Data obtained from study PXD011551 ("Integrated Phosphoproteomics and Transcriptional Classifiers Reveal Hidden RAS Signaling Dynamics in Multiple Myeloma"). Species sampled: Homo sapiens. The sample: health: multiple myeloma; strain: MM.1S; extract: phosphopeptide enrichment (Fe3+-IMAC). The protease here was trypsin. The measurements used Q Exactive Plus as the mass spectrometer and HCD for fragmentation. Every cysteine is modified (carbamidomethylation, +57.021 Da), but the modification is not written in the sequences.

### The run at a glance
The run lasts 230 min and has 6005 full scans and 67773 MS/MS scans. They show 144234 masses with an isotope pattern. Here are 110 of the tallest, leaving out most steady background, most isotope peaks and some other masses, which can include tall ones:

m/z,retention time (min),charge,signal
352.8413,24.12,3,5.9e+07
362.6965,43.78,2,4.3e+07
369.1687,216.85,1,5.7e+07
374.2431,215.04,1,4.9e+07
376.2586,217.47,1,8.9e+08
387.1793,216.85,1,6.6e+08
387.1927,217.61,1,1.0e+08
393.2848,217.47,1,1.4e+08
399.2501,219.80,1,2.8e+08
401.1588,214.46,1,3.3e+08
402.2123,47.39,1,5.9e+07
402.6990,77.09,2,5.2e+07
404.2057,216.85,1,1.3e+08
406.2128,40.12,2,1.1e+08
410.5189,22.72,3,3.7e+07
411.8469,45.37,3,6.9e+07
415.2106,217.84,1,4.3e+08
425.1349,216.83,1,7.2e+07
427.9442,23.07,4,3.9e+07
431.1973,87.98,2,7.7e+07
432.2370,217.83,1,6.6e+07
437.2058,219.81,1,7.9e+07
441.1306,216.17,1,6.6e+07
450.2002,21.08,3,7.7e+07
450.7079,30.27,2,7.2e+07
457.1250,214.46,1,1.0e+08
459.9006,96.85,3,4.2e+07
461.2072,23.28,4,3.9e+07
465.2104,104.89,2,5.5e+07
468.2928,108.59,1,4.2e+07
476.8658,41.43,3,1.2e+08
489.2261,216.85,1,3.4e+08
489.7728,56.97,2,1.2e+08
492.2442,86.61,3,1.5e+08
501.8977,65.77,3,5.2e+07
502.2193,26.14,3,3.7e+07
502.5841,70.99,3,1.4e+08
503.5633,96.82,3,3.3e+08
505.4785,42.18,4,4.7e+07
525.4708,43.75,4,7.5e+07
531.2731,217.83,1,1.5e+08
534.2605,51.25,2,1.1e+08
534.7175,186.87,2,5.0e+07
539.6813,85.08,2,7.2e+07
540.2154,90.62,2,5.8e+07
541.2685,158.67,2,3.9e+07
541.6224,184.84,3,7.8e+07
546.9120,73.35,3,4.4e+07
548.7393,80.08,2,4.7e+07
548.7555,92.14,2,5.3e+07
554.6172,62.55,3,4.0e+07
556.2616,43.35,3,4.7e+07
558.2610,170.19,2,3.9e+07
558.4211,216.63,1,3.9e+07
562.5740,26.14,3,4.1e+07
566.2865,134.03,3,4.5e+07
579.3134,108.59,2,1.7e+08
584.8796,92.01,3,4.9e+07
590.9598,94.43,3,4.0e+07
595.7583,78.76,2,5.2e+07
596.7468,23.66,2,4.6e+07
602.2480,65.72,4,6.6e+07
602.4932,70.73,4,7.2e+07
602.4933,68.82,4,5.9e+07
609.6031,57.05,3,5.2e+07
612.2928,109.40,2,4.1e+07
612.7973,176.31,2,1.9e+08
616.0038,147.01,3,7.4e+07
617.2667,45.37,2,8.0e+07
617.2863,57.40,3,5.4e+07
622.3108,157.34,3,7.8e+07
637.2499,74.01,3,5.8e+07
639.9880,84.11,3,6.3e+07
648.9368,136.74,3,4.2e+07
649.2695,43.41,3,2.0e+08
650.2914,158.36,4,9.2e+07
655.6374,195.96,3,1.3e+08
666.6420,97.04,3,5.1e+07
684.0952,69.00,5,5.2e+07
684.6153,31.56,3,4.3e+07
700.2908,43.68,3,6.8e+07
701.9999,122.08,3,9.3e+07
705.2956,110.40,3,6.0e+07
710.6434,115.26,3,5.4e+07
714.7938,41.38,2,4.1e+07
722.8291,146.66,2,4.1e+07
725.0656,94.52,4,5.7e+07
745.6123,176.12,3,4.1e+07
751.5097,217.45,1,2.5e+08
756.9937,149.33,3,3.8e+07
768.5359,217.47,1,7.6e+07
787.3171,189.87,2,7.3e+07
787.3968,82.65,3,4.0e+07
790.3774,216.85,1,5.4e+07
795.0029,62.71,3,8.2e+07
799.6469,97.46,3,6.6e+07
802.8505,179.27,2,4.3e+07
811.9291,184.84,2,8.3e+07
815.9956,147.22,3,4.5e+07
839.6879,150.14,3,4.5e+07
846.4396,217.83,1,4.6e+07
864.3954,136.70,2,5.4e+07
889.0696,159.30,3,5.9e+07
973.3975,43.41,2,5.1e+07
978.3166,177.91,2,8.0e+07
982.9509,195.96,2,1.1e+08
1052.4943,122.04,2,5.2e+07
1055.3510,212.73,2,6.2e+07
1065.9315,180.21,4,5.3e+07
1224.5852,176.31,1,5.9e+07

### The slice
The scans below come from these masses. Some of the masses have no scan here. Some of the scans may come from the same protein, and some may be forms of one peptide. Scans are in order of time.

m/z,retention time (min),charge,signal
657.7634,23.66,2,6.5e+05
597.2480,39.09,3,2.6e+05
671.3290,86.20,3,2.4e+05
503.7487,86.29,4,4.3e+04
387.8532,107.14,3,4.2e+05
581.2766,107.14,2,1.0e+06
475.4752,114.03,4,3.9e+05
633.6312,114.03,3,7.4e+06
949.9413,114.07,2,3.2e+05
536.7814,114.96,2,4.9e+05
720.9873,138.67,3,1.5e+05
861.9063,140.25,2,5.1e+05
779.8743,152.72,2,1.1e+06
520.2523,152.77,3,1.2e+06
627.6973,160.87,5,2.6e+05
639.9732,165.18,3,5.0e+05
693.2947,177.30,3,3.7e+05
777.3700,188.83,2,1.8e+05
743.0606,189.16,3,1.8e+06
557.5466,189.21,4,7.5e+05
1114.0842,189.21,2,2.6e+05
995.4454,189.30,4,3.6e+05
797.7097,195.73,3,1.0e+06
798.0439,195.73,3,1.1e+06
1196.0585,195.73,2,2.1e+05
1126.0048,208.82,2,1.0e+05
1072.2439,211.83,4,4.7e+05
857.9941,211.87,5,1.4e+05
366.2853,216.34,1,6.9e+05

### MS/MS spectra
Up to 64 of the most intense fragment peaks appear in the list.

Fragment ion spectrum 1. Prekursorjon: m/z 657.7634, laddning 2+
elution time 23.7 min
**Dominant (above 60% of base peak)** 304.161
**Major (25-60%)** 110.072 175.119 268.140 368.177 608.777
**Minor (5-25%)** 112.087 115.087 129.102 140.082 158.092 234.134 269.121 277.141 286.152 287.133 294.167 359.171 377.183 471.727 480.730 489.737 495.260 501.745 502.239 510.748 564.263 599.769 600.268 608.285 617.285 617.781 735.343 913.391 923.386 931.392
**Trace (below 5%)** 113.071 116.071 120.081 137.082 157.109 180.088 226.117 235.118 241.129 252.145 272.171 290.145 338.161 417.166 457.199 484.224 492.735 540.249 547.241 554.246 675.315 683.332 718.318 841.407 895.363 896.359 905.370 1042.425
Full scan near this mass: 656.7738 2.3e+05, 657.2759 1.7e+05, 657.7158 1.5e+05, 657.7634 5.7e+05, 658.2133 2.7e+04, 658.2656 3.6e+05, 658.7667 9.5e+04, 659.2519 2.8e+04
Sequence: HRSNS[Phospho]FSDER, 45%; HRS[Phospho]NSFSDER, 35%; HRSNSFS[Phospho]DER, 20%
Explained peaks (first sequence):
175.119 y1
304.161 y2
294.167 b2
896.359 b7
157.109 y1-H2O
158.092 y1-NH3
286.152 y2-H2O
287.133 y2-NH3
923.386 y8-H3PO4
540.249 y9-H3PO4^2
277.141 b2-NH3
564.263 b5-H3PO4
913.391 b8-H3PO4
457.199 b8-H3PO4^2
1042.425 b9-H3PO4
608.777 precursor-H3PO4^2
110.072 imm. H
112.087 imm. R-NH3
120.081 imm. F

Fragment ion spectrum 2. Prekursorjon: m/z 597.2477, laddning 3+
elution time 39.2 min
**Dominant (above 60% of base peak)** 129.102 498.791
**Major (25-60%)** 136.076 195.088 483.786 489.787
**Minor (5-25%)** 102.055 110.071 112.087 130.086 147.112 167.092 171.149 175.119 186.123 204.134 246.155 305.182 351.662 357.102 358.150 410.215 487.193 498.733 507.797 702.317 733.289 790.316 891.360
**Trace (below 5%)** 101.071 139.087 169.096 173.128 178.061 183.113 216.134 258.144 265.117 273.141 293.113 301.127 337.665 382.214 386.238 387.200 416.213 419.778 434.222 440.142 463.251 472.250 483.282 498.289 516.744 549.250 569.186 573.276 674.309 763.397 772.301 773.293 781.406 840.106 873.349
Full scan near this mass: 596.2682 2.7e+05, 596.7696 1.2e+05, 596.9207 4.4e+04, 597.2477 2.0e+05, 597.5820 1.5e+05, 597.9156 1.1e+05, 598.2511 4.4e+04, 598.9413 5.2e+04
Sequence: SKGHYEVTGS[Phospho]DDETGK, 95%
Explained peaks:
147.112 y1
204.134 y2
305.182 y3
434.222 y4
549.250 y5
216.134 b2
410.215 b4
573.276 b5
702.317 b6
351.662 b6^2
129.102 y1-H2O
130.086 y1-NH3
186.123 y2-H2O
416.213 y4-H2O
733.289 y7-H3PO4
790.316 y8-H3PO4
891.360 y9-H3PO4
258.144 int VTG
358.150 int GHY
487.193 int GHYE
102.055 imm. E
110.071 imm. H
136.076 imm. Y

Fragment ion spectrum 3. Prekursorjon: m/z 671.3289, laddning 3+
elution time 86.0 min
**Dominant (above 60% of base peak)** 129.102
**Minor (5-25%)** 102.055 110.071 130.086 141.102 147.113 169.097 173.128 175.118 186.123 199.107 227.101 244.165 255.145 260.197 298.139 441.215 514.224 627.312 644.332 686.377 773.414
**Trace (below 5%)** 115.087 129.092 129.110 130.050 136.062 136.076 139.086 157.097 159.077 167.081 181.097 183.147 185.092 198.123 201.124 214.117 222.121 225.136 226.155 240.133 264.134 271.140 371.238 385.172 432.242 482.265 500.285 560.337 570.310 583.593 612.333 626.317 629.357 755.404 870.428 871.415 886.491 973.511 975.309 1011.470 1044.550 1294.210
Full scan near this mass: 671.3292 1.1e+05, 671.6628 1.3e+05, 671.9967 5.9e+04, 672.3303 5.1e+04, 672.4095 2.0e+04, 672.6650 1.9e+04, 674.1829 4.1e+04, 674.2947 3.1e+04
Sequence: GKGGVTGSPEASISGS[Phospho]KGDLK, 95%; GKGGVTGSPEASIS[Phospho]GSKGDLK, 5%
Explained peaks (first sequence):
147.113 y1
260.197 y2
432.242 y4
560.337 y5
186.123 b2
500.285 b6
644.332 b8
870.428 b10
129.102 y1-H2O
130.086 y1-NH3
629.357 y6-H3PO4
686.377 y7-H3PO4
773.414 y8-H3PO4
886.491 y9-H3PO4
1044.550 y11-H3PO4
169.097 b2-NH3
225.136 b3-H2O
482.265 b6-H2O
626.317 b8-H2O
627.312 b8-NH3
1011.470 b12-NH3
214.117 int GGV
298.139 int PEA
385.172 int SPEA
102.055 imm. E

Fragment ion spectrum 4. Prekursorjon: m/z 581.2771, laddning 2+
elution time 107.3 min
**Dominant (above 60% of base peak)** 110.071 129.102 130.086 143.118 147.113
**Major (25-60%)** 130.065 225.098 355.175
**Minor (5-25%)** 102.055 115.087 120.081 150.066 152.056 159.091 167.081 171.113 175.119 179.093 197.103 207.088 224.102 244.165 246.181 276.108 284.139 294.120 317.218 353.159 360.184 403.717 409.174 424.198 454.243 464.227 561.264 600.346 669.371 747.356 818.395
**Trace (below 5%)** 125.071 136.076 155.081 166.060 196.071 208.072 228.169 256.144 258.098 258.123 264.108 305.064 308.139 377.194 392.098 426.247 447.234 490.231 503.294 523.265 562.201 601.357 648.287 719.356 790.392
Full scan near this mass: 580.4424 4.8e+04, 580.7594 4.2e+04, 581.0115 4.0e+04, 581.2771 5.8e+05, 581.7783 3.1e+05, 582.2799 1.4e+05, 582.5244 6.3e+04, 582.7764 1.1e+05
Sequence: GLSHS[Phospho]PWAVK, 95%
Explained peaks:
147.113 y1
246.181 y2
317.218 y3
503.294 y4
600.346 y5
171.113 b2
562.201 b5
129.102 y1-H2O
130.086 y1-NH3
228.169 y2-H2O
669.371 y6-H3PO4
403.717 y7-H3PO4^2
447.234 y8-H3PO4^2
377.194 b4-H2O
464.227 b5-H3PO4
747.356 b7-H3PO4
818.395 b8-H3PO4
143.118 a2
197.103 int SH-CO
207.088 int SH-H2O
225.098 int SH
256.144 int PW-CO
258.123 int WA
284.139 int PW
305.064 int HS[Phospho]
355.175 int PWA
392.098 int SHS[Phospho]
454.243 int PWAV
110.071 imm. H
159.091 imm. W

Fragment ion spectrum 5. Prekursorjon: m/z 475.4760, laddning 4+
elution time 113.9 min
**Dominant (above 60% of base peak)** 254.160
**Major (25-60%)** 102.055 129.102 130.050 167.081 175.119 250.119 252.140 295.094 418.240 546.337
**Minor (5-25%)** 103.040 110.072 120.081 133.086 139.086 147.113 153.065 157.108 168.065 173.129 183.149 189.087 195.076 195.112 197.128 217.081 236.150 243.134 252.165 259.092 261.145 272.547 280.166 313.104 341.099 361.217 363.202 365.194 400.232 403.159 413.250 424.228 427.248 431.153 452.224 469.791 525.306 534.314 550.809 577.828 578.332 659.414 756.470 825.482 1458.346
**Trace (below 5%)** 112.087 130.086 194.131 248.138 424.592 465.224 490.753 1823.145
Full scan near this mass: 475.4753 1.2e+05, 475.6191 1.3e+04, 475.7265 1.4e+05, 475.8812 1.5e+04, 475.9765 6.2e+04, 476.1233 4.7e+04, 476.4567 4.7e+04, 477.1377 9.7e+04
Sequence: RPES[Phospho]PSEIS[Phospho]PIKGSVR, 98%
Explained peaks:
175.119 y1
361.217 y3
418.240 y4
546.337 y5
659.414 y6
756.470 y7
254.160 b2
157.108 y1-H2O
400.232 y4-H2O
825.482 y8-H3PO4
413.250 y8-H3PO4^2
469.791 y9-H3PO4^2
534.314 y10-H3PO4^2
577.828 y11-H3PO4^2
236.150 b2-H2O
365.194 b3-H2O
452.224 b4-H3PO4
102.055 imm. E
112.087 imm. R-NH3
578.332 y11-H3PO4^2 M+1

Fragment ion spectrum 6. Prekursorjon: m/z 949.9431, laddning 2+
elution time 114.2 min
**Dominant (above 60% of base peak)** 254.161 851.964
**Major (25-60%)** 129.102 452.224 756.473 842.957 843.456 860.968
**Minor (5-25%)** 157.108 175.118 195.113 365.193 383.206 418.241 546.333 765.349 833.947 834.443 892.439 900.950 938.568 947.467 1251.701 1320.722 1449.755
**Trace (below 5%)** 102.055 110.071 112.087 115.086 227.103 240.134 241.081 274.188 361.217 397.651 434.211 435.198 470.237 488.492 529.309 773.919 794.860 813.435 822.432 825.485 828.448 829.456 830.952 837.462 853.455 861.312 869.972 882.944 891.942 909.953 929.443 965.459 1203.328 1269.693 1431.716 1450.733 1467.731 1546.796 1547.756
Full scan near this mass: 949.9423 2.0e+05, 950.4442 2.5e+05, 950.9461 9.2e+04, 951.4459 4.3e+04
The same neutral mass as scan 5, in a different charge state and at about the same time. Shared peaks include that scan's b2, y1, y3, y4, y5 and y7.
Sequence: RPES[Phospho]PSEIS[Phospho]PIKGSVR, 98%
Explained peaks:
175.118 y1
274.188 y2
361.217 y3
418.241 y4
546.333 y5
756.473 y7
254.161 b2
383.206 b3
157.108 y1-H2O
529.309 y5-NH3
825.485 y8-H3PO4
938.568 y9-H3PO4
1251.701 y12-H3PO4
1547.756 y14-H3PO4
365.193 b3-H2O
452.224 b4-H3PO4
765.349 b7-H3PO4
900.950 precursor-H3PO4^2
102.055 imm. E
112.087 imm. R-NH3

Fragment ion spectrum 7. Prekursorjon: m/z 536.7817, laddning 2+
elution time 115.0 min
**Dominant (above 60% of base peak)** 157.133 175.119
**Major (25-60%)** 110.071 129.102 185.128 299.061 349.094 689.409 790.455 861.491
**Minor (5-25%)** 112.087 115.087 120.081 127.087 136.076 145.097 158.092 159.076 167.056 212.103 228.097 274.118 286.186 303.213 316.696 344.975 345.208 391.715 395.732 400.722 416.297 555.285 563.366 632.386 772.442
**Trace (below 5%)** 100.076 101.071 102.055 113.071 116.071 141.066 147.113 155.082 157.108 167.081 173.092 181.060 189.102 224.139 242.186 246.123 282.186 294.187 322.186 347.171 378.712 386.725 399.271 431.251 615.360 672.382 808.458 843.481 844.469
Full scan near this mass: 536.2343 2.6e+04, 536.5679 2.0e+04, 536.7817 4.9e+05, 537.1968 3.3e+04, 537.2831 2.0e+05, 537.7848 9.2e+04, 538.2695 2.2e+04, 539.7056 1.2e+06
Sequence: IATGS[Phospho]FLKR, 99%
Explained peaks:
175.119 y1
303.213 y2
416.297 y3
563.366 y4
282.186 y4^2
185.128 b2
157.108 y1-H2O
158.092 y1-NH3
286.186 y2-NH3
399.271 y3-NH3
632.386 y5-H3PO4
316.696 y5-H3PO4^2
689.409 y6-H3PO4
345.208 y6-H3PO4^2
790.455 y7-H3PO4
395.732 y7-H3PO4^2
861.491 y8-H3PO4
431.251 y8-H3PO4^2
157.133 a2
141.066 int TG-H2O
145.097 int AT-CO
155.082 int AT-H2O
159.076 int TG
173.092 int AT
242.186 int LK
112.087 imm. R-NH3
120.081 imm. F

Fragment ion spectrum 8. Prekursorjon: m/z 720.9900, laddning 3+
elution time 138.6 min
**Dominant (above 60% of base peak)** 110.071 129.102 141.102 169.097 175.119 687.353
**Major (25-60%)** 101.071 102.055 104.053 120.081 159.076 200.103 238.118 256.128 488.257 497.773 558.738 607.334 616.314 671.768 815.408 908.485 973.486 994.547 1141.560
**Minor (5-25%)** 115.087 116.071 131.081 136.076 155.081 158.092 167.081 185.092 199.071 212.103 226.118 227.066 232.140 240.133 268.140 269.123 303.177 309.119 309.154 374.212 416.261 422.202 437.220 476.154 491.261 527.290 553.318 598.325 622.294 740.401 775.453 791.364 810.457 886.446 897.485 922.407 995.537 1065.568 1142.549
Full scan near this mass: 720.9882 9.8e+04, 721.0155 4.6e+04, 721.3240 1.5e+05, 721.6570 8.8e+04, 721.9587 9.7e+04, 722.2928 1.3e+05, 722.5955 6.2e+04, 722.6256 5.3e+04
Sequence: ADNPS[Phospho]PNLMPASAQAQNAQR, 99%
Explained peaks:
175.119 y1
303.177 y2
374.212 y3
488.257 y4
616.314 y5
687.353 y6
815.408 y7
886.446 y8
973.486 y9
1141.560 y11
158.092 y1-NH3
791.364 b8-H3PO4
922.407 b9-H3PO4
159.076 a2
238.118 int PAS-H2O
256.128 int PAS
476.154 int NPS[Phospho]P
101.071 imm. Q
104.053 imm. M

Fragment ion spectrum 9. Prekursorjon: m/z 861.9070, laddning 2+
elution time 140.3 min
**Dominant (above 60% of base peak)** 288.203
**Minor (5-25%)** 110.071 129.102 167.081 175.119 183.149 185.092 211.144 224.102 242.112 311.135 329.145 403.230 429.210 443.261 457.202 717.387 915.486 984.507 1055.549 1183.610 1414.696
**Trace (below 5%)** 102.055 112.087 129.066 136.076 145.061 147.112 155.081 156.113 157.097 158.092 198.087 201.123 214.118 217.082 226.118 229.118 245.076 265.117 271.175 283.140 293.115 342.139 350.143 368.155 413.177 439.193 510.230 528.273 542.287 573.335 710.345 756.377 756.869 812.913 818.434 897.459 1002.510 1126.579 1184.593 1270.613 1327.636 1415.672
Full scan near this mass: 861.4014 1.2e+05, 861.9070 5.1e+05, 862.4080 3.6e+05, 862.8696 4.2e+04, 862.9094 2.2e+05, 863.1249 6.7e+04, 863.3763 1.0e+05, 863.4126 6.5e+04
Sequence: LPSGSGAAS[Phospho]PTGSAVDIR, 99%
Explained peaks:
175.119 y1
288.203 y2
403.230 y3
573.335 y5
717.387 y7
818.434 y8
915.486 y9
211.144 b2
158.092 y1-NH3
271.175 y2-NH3
984.507 y10-H3PO4
1055.549 y11-H3PO4
528.273 y11-H3PO4^2
1126.579 y12-H3PO4
1183.610 y13-H3PO4
1414.696 y16-H3PO4
756.377 y17-H3PO4^2
710.345 b9-H3PO4
183.149 a2
812.913 precursor-H3PO4^2
129.066 int GA
145.061 int SG
157.097 int PS-CO
167.081 int PS-H2O
185.092 int PS
201.123 int DI-CO
224.102 int PSG-H2O
229.118 int DI
242.112 int PSG
329.145 int PSGS
457.202 int PSGSGA
112.087 imm. R-NH3

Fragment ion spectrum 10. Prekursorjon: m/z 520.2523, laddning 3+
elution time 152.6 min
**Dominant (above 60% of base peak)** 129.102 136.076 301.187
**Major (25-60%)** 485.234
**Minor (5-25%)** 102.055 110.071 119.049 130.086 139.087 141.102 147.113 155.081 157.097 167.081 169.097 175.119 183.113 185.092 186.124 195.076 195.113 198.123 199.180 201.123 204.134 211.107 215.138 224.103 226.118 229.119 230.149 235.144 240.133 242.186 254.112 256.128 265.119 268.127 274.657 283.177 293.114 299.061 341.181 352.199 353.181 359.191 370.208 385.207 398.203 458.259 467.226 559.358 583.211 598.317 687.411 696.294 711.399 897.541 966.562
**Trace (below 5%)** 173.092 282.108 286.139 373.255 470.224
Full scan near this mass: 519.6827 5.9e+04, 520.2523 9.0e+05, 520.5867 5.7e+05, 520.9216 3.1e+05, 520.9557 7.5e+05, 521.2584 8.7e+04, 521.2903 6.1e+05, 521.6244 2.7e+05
Sequence: TKEVYELLDS[Phospho]PGK, 99%
Explained peaks:
147.113 y1
204.134 y2
301.187 y3
583.211 y5
696.294 y6
230.149 b2
359.191 b3
458.259 b4
129.102 y1-H2O
130.086 y1-NH3
186.124 y2-H2O
283.177 y3-H2O
370.208 y4-H3PO4
485.234 y5-H3PO4
598.317 y6-H3PO4
711.399 y7-H3PO4
341.181 b3-H2O
155.081 int PG
201.123 int EV-CO
211.107 int EV-H2O
229.119 int EV
265.119 int YE-CO
293.114 int YE
102.055 imm. E
136.076 imm. Y

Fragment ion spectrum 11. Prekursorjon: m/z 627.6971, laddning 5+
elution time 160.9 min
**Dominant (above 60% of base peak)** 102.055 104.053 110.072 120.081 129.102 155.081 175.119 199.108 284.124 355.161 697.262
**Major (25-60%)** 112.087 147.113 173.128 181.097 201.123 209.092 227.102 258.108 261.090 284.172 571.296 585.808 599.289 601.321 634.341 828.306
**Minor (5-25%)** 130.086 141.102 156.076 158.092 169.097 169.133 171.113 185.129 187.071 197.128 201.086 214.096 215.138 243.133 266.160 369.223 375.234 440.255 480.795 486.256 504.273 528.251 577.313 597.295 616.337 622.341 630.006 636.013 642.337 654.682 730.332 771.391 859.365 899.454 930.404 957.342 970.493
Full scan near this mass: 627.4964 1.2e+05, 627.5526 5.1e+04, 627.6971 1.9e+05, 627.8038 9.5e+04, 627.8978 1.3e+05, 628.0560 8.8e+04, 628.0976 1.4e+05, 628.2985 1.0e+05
Sequence: RGS[Phospho]TSGAMEAPEPGEALELSLAGAHGHGVHK at M+1, 35%; RGSTS[Phospho]GAMEAPEPGEALELSLAGAHGHGVHK at M+1, 35%; RGST[Phospho]SGAMEAPEPGEALELSLAGAHGHGVHK at M+1, 20%
Explained peaks (first sequence):
147.113 y1
284.172 y2
440.255 y4
577.313 y5
634.341 y6
771.391 y7
899.454 y9
970.493 y10
585.808 y12^2
642.337 y13^2
697.262 b7
828.306 b8
957.342 b9
129.102 y1-H2O
130.086 y1-NH3
266.160 y2-H2O
528.251 b6-H3PO4
599.289 b7-H3PO4
730.332 b8-H3PO4
859.365 b9-H3PO4
930.404 b10-H3PO4
258.108 int GEA
284.124 int EPG
355.161 int PGEA
102.055 imm. E
104.053 imm. M
110.072 imm. H
112.087 imm. R-NH3

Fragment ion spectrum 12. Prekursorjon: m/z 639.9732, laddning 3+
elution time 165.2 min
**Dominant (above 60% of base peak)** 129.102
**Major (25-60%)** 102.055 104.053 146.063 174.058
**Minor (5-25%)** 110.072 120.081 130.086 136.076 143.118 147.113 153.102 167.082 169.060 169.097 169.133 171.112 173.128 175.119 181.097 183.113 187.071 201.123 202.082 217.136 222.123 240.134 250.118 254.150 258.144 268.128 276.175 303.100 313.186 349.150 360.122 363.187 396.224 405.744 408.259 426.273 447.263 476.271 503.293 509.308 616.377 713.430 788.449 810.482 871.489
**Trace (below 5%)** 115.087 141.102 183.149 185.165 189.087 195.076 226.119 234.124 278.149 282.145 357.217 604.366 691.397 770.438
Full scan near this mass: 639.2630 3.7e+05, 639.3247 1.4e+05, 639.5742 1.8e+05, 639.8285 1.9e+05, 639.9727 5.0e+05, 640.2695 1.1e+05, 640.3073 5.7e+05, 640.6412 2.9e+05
Sequence: [Acetyl]-MEGISNFKT[Phospho]PSKLSEK, 98%
Explained peaks:
147.113 y1
363.187 y3
476.271 y4
604.366 y5
691.397 y6
788.449 y7
174.058 b1
303.100 b2
360.122 b3
129.102 y1-H2O
130.086 y1-NH3
258.144 y2-H2O
770.438 y7-H2O
871.489 y8-H3PO4
146.063 a1
313.186 int PSK
349.150 int SNF
426.273 int PSKL
102.055 imm. E
104.053 imm. M
120.081 imm. F

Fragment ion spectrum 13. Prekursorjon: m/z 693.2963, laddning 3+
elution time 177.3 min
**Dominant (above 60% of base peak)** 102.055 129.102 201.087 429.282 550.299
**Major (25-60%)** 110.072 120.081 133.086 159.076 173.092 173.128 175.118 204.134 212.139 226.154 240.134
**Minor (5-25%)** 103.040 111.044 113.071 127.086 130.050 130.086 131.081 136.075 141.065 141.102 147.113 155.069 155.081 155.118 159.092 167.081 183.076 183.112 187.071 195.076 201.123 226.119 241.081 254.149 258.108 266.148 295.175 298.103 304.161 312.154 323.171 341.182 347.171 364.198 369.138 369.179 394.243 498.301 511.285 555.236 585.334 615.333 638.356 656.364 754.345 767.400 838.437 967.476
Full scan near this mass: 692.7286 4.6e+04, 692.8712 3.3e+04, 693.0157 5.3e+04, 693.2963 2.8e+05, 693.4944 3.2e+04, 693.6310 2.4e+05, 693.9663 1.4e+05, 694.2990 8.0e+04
Sequence: ASLGS[Phospho]LEGEAEAEASS[Phospho]PKGK, 80%; AS[Phospho]LGSLEGEAEAEASS[Phospho]PKGK, 10%; something unlisted, 10%
Explained peaks (first sequence):
147.113 y1
204.134 y2
429.282 y4
754.345 y7
159.076 b2
129.102 y1-H2O
130.086 y1-NH3
498.301 y5-H3PO4
585.334 y6-H3PO4
141.065 b2-H2O
254.149 b3-H2O
511.285 b6-H3PO4
131.081 a2
102.055 imm. E

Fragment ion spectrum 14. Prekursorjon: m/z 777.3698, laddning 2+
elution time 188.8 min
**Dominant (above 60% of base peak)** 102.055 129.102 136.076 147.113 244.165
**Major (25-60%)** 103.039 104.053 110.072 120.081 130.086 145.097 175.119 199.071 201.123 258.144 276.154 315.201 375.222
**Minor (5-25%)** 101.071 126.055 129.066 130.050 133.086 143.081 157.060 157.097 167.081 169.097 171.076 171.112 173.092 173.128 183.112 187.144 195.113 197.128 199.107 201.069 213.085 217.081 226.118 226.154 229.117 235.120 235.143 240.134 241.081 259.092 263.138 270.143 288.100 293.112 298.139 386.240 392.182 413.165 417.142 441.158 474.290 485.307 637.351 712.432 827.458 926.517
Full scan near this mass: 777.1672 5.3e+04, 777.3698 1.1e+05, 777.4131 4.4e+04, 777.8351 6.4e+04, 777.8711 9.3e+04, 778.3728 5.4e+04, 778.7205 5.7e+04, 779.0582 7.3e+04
Sequence: ISMS[Phospho]EVDLNVAAPK, 95%
Explained peaks:
147.113 y1
244.165 y2
315.201 y3
386.240 y4
485.307 y5
712.432 y7
827.458 y8
926.517 y9
201.123 b2
129.102 y1-H2O
130.086 y1-NH3
226.154 y2-H2O
183.112 b2-H2O
173.128 a2
240.134 int AAP
102.055 imm. E
104.053 imm. M

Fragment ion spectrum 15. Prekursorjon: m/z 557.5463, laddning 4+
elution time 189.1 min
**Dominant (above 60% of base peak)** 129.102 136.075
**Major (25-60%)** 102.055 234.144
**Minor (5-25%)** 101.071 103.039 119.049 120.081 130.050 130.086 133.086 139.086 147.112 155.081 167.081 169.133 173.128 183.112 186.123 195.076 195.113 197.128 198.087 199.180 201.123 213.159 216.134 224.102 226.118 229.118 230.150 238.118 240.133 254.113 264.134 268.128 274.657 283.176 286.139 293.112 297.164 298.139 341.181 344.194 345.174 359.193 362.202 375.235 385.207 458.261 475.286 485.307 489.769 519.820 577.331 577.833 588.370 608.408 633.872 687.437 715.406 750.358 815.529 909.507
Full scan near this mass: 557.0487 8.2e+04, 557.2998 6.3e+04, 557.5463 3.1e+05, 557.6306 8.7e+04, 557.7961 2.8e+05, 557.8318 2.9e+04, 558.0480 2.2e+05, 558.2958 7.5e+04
Relative to scan 10, the neutral mass is about 668.42 Da heavier. Shared peaks include that scan's b2, b3, b4 and y1.
Sequence: TKEVYELLDS[Phospho]PGKVLLQSK, 99%
Explained peaks:
147.112 y1
234.144 y2
362.202 y3
475.286 y4
588.370 y5
687.437 y6
815.529 y7
485.307 y9^2
230.150 b2
359.193 b3
458.261 b4
750.358 b6
129.102 y1-H2O
130.086 y1-NH3
216.134 y2-H2O
344.194 y3-H2O
345.174 y3-NH3
519.820 y10-H3PO4^2
577.331 y11-H3PO4^2
633.872 y12-H3PO4^2
341.181 b3-H2O
155.081 int PG
186.123 int GK
201.123 int EV-CO
213.159 int VL
229.118 int EV
283.176 int PGK
293.112 int YE
608.408 int PGKVLL
101.071 imm. Q
102.055 imm. E
136.075 imm. Y
577.833 y11-H3PO4^2 M+1

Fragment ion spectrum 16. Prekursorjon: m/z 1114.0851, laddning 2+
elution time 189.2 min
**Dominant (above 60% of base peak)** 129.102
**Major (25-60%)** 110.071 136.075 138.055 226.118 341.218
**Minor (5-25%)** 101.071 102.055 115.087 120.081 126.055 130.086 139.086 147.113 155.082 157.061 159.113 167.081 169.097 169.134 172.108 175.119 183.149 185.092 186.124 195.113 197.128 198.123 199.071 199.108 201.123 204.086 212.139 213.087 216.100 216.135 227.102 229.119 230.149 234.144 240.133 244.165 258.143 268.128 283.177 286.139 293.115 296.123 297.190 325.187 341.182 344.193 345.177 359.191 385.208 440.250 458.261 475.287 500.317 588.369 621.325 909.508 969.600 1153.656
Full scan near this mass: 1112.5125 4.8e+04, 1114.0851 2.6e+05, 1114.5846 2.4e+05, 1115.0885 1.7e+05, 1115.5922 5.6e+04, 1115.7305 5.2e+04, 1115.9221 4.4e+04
The same neutral mass as scan 15, in a different charge state and at about the same time. Shared peaks include scan 15's b2, b3, b4, y1, y2, y4 and y5.
Sequence: TKEVYELLDS[Phospho]PGKVLLQSK, 99%
Explained peaks:
147.113 y1
234.144 y2
475.287 y4
588.369 y5
969.600 y9
230.149 b2
359.191 b3
458.261 b4
621.325 b5
129.102 y1-H2O
130.086 y1-NH3
216.135 y2-H2O
344.193 y3-H2O
345.177 y3-NH3
1153.656 y11-H3PO4
212.139 b2-H2O
341.182 b3-H2O
440.250 b4-H2O
283.177 int PGK
101.071 imm. Q
102.055 imm. E
136.075 imm. Y

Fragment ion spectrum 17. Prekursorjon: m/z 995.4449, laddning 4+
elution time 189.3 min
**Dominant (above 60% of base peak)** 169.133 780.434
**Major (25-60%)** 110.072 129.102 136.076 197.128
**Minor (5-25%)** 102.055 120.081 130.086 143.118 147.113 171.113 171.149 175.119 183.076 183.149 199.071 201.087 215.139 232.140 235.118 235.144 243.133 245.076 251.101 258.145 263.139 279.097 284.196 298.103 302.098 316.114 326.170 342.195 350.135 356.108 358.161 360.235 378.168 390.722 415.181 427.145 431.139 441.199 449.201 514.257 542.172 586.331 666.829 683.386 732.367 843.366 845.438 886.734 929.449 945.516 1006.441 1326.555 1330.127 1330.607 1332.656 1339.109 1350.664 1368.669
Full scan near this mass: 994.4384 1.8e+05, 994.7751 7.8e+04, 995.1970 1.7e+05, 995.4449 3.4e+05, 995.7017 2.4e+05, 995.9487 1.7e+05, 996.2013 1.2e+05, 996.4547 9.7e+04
Sequence: no confident match

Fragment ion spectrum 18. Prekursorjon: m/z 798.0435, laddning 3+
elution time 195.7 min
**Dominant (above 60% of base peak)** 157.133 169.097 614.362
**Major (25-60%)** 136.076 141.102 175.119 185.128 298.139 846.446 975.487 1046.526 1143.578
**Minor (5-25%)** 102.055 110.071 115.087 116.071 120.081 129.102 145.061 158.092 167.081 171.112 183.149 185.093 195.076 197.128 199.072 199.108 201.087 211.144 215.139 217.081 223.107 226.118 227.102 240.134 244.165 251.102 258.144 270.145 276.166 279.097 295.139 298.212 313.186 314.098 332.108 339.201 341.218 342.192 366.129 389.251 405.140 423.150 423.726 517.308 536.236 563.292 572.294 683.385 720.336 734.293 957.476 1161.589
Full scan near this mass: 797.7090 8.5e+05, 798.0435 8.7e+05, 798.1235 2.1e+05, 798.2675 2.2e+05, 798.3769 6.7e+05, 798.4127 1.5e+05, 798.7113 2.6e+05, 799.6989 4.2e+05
Sequence: AILGSYDSELTPAEYS[Phospho]PQLTR at M+1, 98%
Explained peaks:
175.119 y1
276.166 y2
389.251 y3
517.308 y4
614.362 y5
185.128 b2
298.212 b3
158.092 y1-NH3
683.385 y6-H3PO4
342.192 y6-H3PO4^2
846.446 y7-H3PO4
423.726 y7-H3PO4^2
975.487 y8-H3PO4
1046.526 y9-H3PO4
1143.578 y10-H3PO4
572.294 y10-H3PO4^2
157.133 a2
141.102 int PA-CO
145.061 int GS
169.097 int PA
171.112 int LG
197.128 int LT-H2O
199.072 int SE-H2O
199.108 int TP
201.087 int AE
215.139 int LT
217.081 int SE
223.107 int SY-CO
226.118 int PQ
240.134 int LGS-H2O
251.102 int SY
258.144 int LGS
270.145 int TPA
279.097 int YD
298.139 int PAE
314.098 int DSE-H2O
332.108 int DSE
339.201 int PQL
366.129 int SYD
423.150 int GSYD
102.055 imm. E
136.076 imm. Y

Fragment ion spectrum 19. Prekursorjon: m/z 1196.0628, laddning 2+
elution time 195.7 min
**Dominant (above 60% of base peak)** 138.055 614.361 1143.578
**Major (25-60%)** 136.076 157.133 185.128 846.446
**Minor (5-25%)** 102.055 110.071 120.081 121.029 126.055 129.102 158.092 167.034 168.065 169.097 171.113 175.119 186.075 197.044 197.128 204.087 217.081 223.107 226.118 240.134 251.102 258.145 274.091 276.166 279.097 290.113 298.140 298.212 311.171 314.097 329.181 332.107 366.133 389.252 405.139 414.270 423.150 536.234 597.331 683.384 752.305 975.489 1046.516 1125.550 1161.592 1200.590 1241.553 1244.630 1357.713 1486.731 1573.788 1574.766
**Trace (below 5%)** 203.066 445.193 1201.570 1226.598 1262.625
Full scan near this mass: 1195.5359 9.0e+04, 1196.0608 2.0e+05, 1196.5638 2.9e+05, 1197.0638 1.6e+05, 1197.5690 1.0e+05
Sequence: AILGSYDSELTPAEYS[Phospho]PQLTR, 99%
Explained peaks:
175.119 y1
276.166 y2
389.252 y3
614.361 y5
1241.553 y10
185.128 b2
298.212 b3
158.092 y1-NH3
597.331 y5-NH3
683.384 y6-H3PO4
846.446 y7-H3PO4
975.489 y8-H3PO4
1046.516 y9-H3PO4
1143.578 y10-H3PO4
1244.630 y11-H3PO4
1357.713 y12-H3PO4
1573.788 y14-H3PO4
157.133 a2
169.097 int PA
171.113 int LG
203.066 int DS
217.081 int SE
223.107 int SY-CO
226.118 int PQ
240.134 int LGS-H2O
251.102 int SY
258.145 int LGS
279.097 int YD
298.140 int PAE
314.097 int DSE-H2O
332.107 int DSE
423.150 int GSYD
445.193 int DSEL
102.055 imm. E
136.076 imm. Y

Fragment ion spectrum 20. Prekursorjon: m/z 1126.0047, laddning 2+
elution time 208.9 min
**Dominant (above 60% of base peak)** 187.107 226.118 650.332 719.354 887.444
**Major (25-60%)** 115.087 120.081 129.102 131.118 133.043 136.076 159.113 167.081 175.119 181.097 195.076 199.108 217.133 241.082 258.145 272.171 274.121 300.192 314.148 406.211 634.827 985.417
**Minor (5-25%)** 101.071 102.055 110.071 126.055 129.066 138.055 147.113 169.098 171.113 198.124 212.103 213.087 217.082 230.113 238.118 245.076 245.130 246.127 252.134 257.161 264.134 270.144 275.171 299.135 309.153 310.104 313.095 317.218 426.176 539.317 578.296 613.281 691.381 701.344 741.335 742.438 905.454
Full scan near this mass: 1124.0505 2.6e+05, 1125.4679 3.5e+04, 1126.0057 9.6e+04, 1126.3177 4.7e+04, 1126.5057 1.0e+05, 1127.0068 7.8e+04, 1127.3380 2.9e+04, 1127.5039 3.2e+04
Sequence: SVLCST[Phospho]PTINIPAS[Phospho]PFMQK, 40%; SVLCS[Phospho]TPTINIPAS[Phospho]PFMQK, 30%; SVLCSTPT[Phospho]INIPAS[Phospho]PFMQK, 15%
Explained peaks (first sequence):
147.113 y1
275.171 y2
406.211 y3
650.332 y5
985.417 y8
187.107 b2
300.192 b3
129.102 y1-H2O
257.161 y2-H2O
258.145 y2-NH3
719.354 y6-H3PO4
887.444 y8-H3PO4
169.098 b2-H2O
159.113 a2
539.317 int PTINI
101.071 imm. Q
120.081 imm. F
133.043 imm. C(cam)

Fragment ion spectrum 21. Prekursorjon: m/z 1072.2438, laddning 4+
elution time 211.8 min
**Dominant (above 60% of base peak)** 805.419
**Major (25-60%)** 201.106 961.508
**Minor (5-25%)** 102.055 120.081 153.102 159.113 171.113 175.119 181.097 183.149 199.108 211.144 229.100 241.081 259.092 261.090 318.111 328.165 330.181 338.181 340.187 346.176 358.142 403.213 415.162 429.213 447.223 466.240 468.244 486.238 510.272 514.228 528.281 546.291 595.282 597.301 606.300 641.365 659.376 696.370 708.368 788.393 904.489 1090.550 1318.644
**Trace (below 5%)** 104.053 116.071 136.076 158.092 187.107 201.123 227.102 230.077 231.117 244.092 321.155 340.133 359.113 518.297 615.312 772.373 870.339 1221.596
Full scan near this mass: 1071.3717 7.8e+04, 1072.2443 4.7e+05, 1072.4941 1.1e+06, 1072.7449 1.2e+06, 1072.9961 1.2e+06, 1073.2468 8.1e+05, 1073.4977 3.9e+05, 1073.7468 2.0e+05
Sequence: SVPTFTVIPEGPRS[Phospho]PS[Phospho]PLMVVDNEEEPMEGVPLEQYR, 25%; SVPT[Phospho]FTVIPEGPRSPS[Phospho]PLMVVDNEEEPMEGVPLEQYR, 15%; SVPT[Phospho]FTVIPEGPRS[Phospho]PSPLMVVDNEEEPMEGVPLEQYR, 15%; SVPTFT[Phospho]VIPEGPRSPS[Phospho]PLMVVDNEEEPMEGVPLEQYR, 15%; something unlisted, 30%
Explained peaks (first sequence):
175.119 y1
338.181 y2
466.240 y3
595.282 y4
708.368 y5
805.419 y6
403.213 y6^2
904.489 y7
961.508 y8
1090.550 y9
1221.596 y10
1318.644 y11
187.107 b2
158.092 y1-NH3
321.155 y2-NH3
346.176 y5-NH3^2
788.393 y6-NH3
615.312 b6-H2O
159.113 a2
171.113 int PT-CO
181.097 int PT-H2O
183.149 int IP-CO
199.108 int PT
201.106 int PM-CO
201.123 int TV
211.144 int IP
227.102 int PE
229.100 int PM
230.077 int DN
231.117 int MV
241.081 int EE-H2O
244.092 int NE
259.092 int EE
261.090 int ME
318.111 int MEG
330.181 int MVV
340.133 int EPM-H2O
340.187 int IPE
358.142 int EPM
415.162 int PMEG
447.223 int PTFT
468.244 int PLEQ
514.228 int PMEGV
546.291 int PTFTV
659.376 int PTFTVI
102.055 imm. E
104.053 imm. M
120.081 imm. F
136.076 imm. Y

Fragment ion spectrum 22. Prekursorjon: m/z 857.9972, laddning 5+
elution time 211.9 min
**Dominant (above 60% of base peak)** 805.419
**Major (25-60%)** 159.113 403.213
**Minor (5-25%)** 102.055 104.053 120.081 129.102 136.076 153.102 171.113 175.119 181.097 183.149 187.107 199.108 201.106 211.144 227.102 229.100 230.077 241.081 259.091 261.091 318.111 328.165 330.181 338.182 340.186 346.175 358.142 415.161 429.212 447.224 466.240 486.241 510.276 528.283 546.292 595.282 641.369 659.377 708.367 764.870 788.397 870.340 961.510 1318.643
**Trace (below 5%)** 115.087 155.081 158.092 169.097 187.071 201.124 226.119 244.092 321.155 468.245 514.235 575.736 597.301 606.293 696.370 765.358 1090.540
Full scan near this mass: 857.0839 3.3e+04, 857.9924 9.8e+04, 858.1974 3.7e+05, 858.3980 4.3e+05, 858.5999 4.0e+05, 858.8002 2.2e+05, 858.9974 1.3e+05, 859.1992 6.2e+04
Sequence: SVPTFT[Phospho]VIPEGPRSPS[Phospho]PLMVVDNEEEPMEGVPLEQYR, 20%; SVPT[Phospho]FTVIPEGPRSPS[Phospho]PLMVVDNEEEPMEGVPLEQYR, 15%; SVPTFT[Phospho]VIPEGPRS[Phospho]PSPLMVVDNEEEPMEGVPLEQYR, 15%; SVPTFTVIPEGPRS[Phospho]PS[Phospho]PLMVVDNEEEPMEGVPLEQYR, 15%; something unlisted, 35%
Explained peaks (first sequence):
175.119 y1
338.182 y2
466.240 y3
595.282 y4
708.367 y5
805.419 y6
403.213 y6^2
961.510 y8
1318.643 y11
187.107 b2
158.092 y1-NH3
321.155 y2-NH3
346.175 y5-NH3^2
788.397 y6-NH3
169.097 b2-H2O
159.113 a2
155.081 int GP
171.113 int PT-CO
181.097 int PT-H2O
183.149 int IP-CO
187.071 int EG
199.108 int PT
201.106 int PM-CO
211.144 int IP
227.102 int PE
229.100 int PM
230.077 int DN
241.081 int EE-H2O
244.092 int NE
259.091 int EE
261.091 int ME
318.111 int MEG
330.181 int MVV
340.186 int IPE
358.142 int EPM
415.161 int PMEG
468.245 int PLEQ
514.235 int PMEGV
102.055 imm. E
104.053 imm. M
120.081 imm. F
136.076 imm. Y

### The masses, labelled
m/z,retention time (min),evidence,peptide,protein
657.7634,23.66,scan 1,HRSNS[Phospho]FSDER (site uncertain),AHNAK
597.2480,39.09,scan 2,SKGHYEVTGS[Phospho]DDETGK,AHNAK
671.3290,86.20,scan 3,GKGGVTGSPEASISGS[Phospho]KGDLK (site uncertain),AHNAK
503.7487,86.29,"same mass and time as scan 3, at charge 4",GKGGVTGSPEASISGS[Phospho]KGDLK (site uncertain),AHNAK
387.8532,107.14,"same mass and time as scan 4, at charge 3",GLSHS[Phospho]PWAVK,PBK
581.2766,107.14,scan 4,GLSHS[Phospho]PWAVK,PBK
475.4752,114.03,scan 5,RPES[Phospho]PSEIS[Phospho]PIKGSVR,WAPL
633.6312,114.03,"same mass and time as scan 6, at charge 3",RPES[Phospho]PSEIS[Phospho]PIKGSVR,WAPL
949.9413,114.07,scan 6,RPES[Phospho]PSEIS[Phospho]PIKGSVR,WAPL
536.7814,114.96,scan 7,IATGS[Phospho]FLKR,PAICS
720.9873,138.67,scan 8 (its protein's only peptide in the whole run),ADNPS[Phospho]PNLMPASAQAQNAQR,MAML1 (rests on one peptide)
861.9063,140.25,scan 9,LPSGSGAAS[Phospho]PTGSAVDIR,AHNAK
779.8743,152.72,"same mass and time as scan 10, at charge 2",TKEVYELLDS[Phospho]PGK,PAICS
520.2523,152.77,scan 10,TKEVYELLDS[Phospho]PGK,PAICS
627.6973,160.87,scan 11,RGS[Phospho]TSGAMEAPEPGEALELSLAGAHGHGVHK at M+1 (site uncertain),INO80B
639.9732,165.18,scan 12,[Acetyl]-MEGISNFKT[Phospho]PSKLSEK,PBK
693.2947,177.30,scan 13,ASLGS[Phospho]LEGEAEAEASS[Phospho]PKGK (site uncertain),AHNAK
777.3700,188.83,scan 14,ISMS[Phospho]EVDLNVAAPK,AHNAK
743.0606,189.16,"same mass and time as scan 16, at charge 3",TKEVYELLDS[Phospho]PGKVLLQSK,PAICS
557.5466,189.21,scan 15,TKEVYELLDS[Phospho]PGKVLLQSK,PAICS
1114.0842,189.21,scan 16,TKEVYELLDS[Phospho]PGKVLLQSK,PAICS
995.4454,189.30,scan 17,no label,-
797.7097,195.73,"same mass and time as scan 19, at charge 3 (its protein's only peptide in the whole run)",AILGSYDSELTPAEYS[Phospho]PQLTR,MAD1L1 (rests on one peptide)
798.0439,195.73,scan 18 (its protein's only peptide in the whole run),AILGSYDSELTPAEYS[Phospho]PQLTR at M+1,MAD1L1 (rests on one peptide)
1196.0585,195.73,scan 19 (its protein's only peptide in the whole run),AILGSYDSELTPAEYS[Phospho]PQLTR,MAD1L1 (rests on one peptide)
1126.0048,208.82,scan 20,SVLCST[Phospho]PTINIPAS[Phospho]PFMQK (site uncertain),PBK
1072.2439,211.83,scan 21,SVPTFTVIPEGPRS[Phospho]PS[Phospho]PLMVVDNEEEPMEGVPLEQYR (only a guess),"INO80B, if the peptide is right"
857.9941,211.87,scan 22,SVPTFT[Phospho]VIPEGPRSPS[Phospho]PLMVVDNEEEPMEGVPLEQYR (only a guess),"INO80B, if the peptide is right"
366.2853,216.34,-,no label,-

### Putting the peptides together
- Scans 1, 2, 3, 9, 13 and 14: 6 peptides of Neuroblast differentiation-associated protein AHNAK (AHNAK, Q09666). These scans cover residues 208-225, 569-582, 5724-5744, 5748-5767, 5778-5787 and 5832-5847 of its 5890 residues.
- Scans 4, 12 and 20: 3 peptides of Lymphokine-activated killer T-cell-originated protein kinase (PBK, Q96KB5). These scans cover residues 1-16, 19-37 and 55-64 of its 322 residues.
- Scans 7, 10, 15 and 16: 3 peptides of Bifunctional phosphoribosylaminoimidazole carboxylase/phosphoribosylaminoimidazole succinocarboxamide synthetase (PAICS, P22234). These scans cover residues 18-36 and 103-111 of its 425 residues.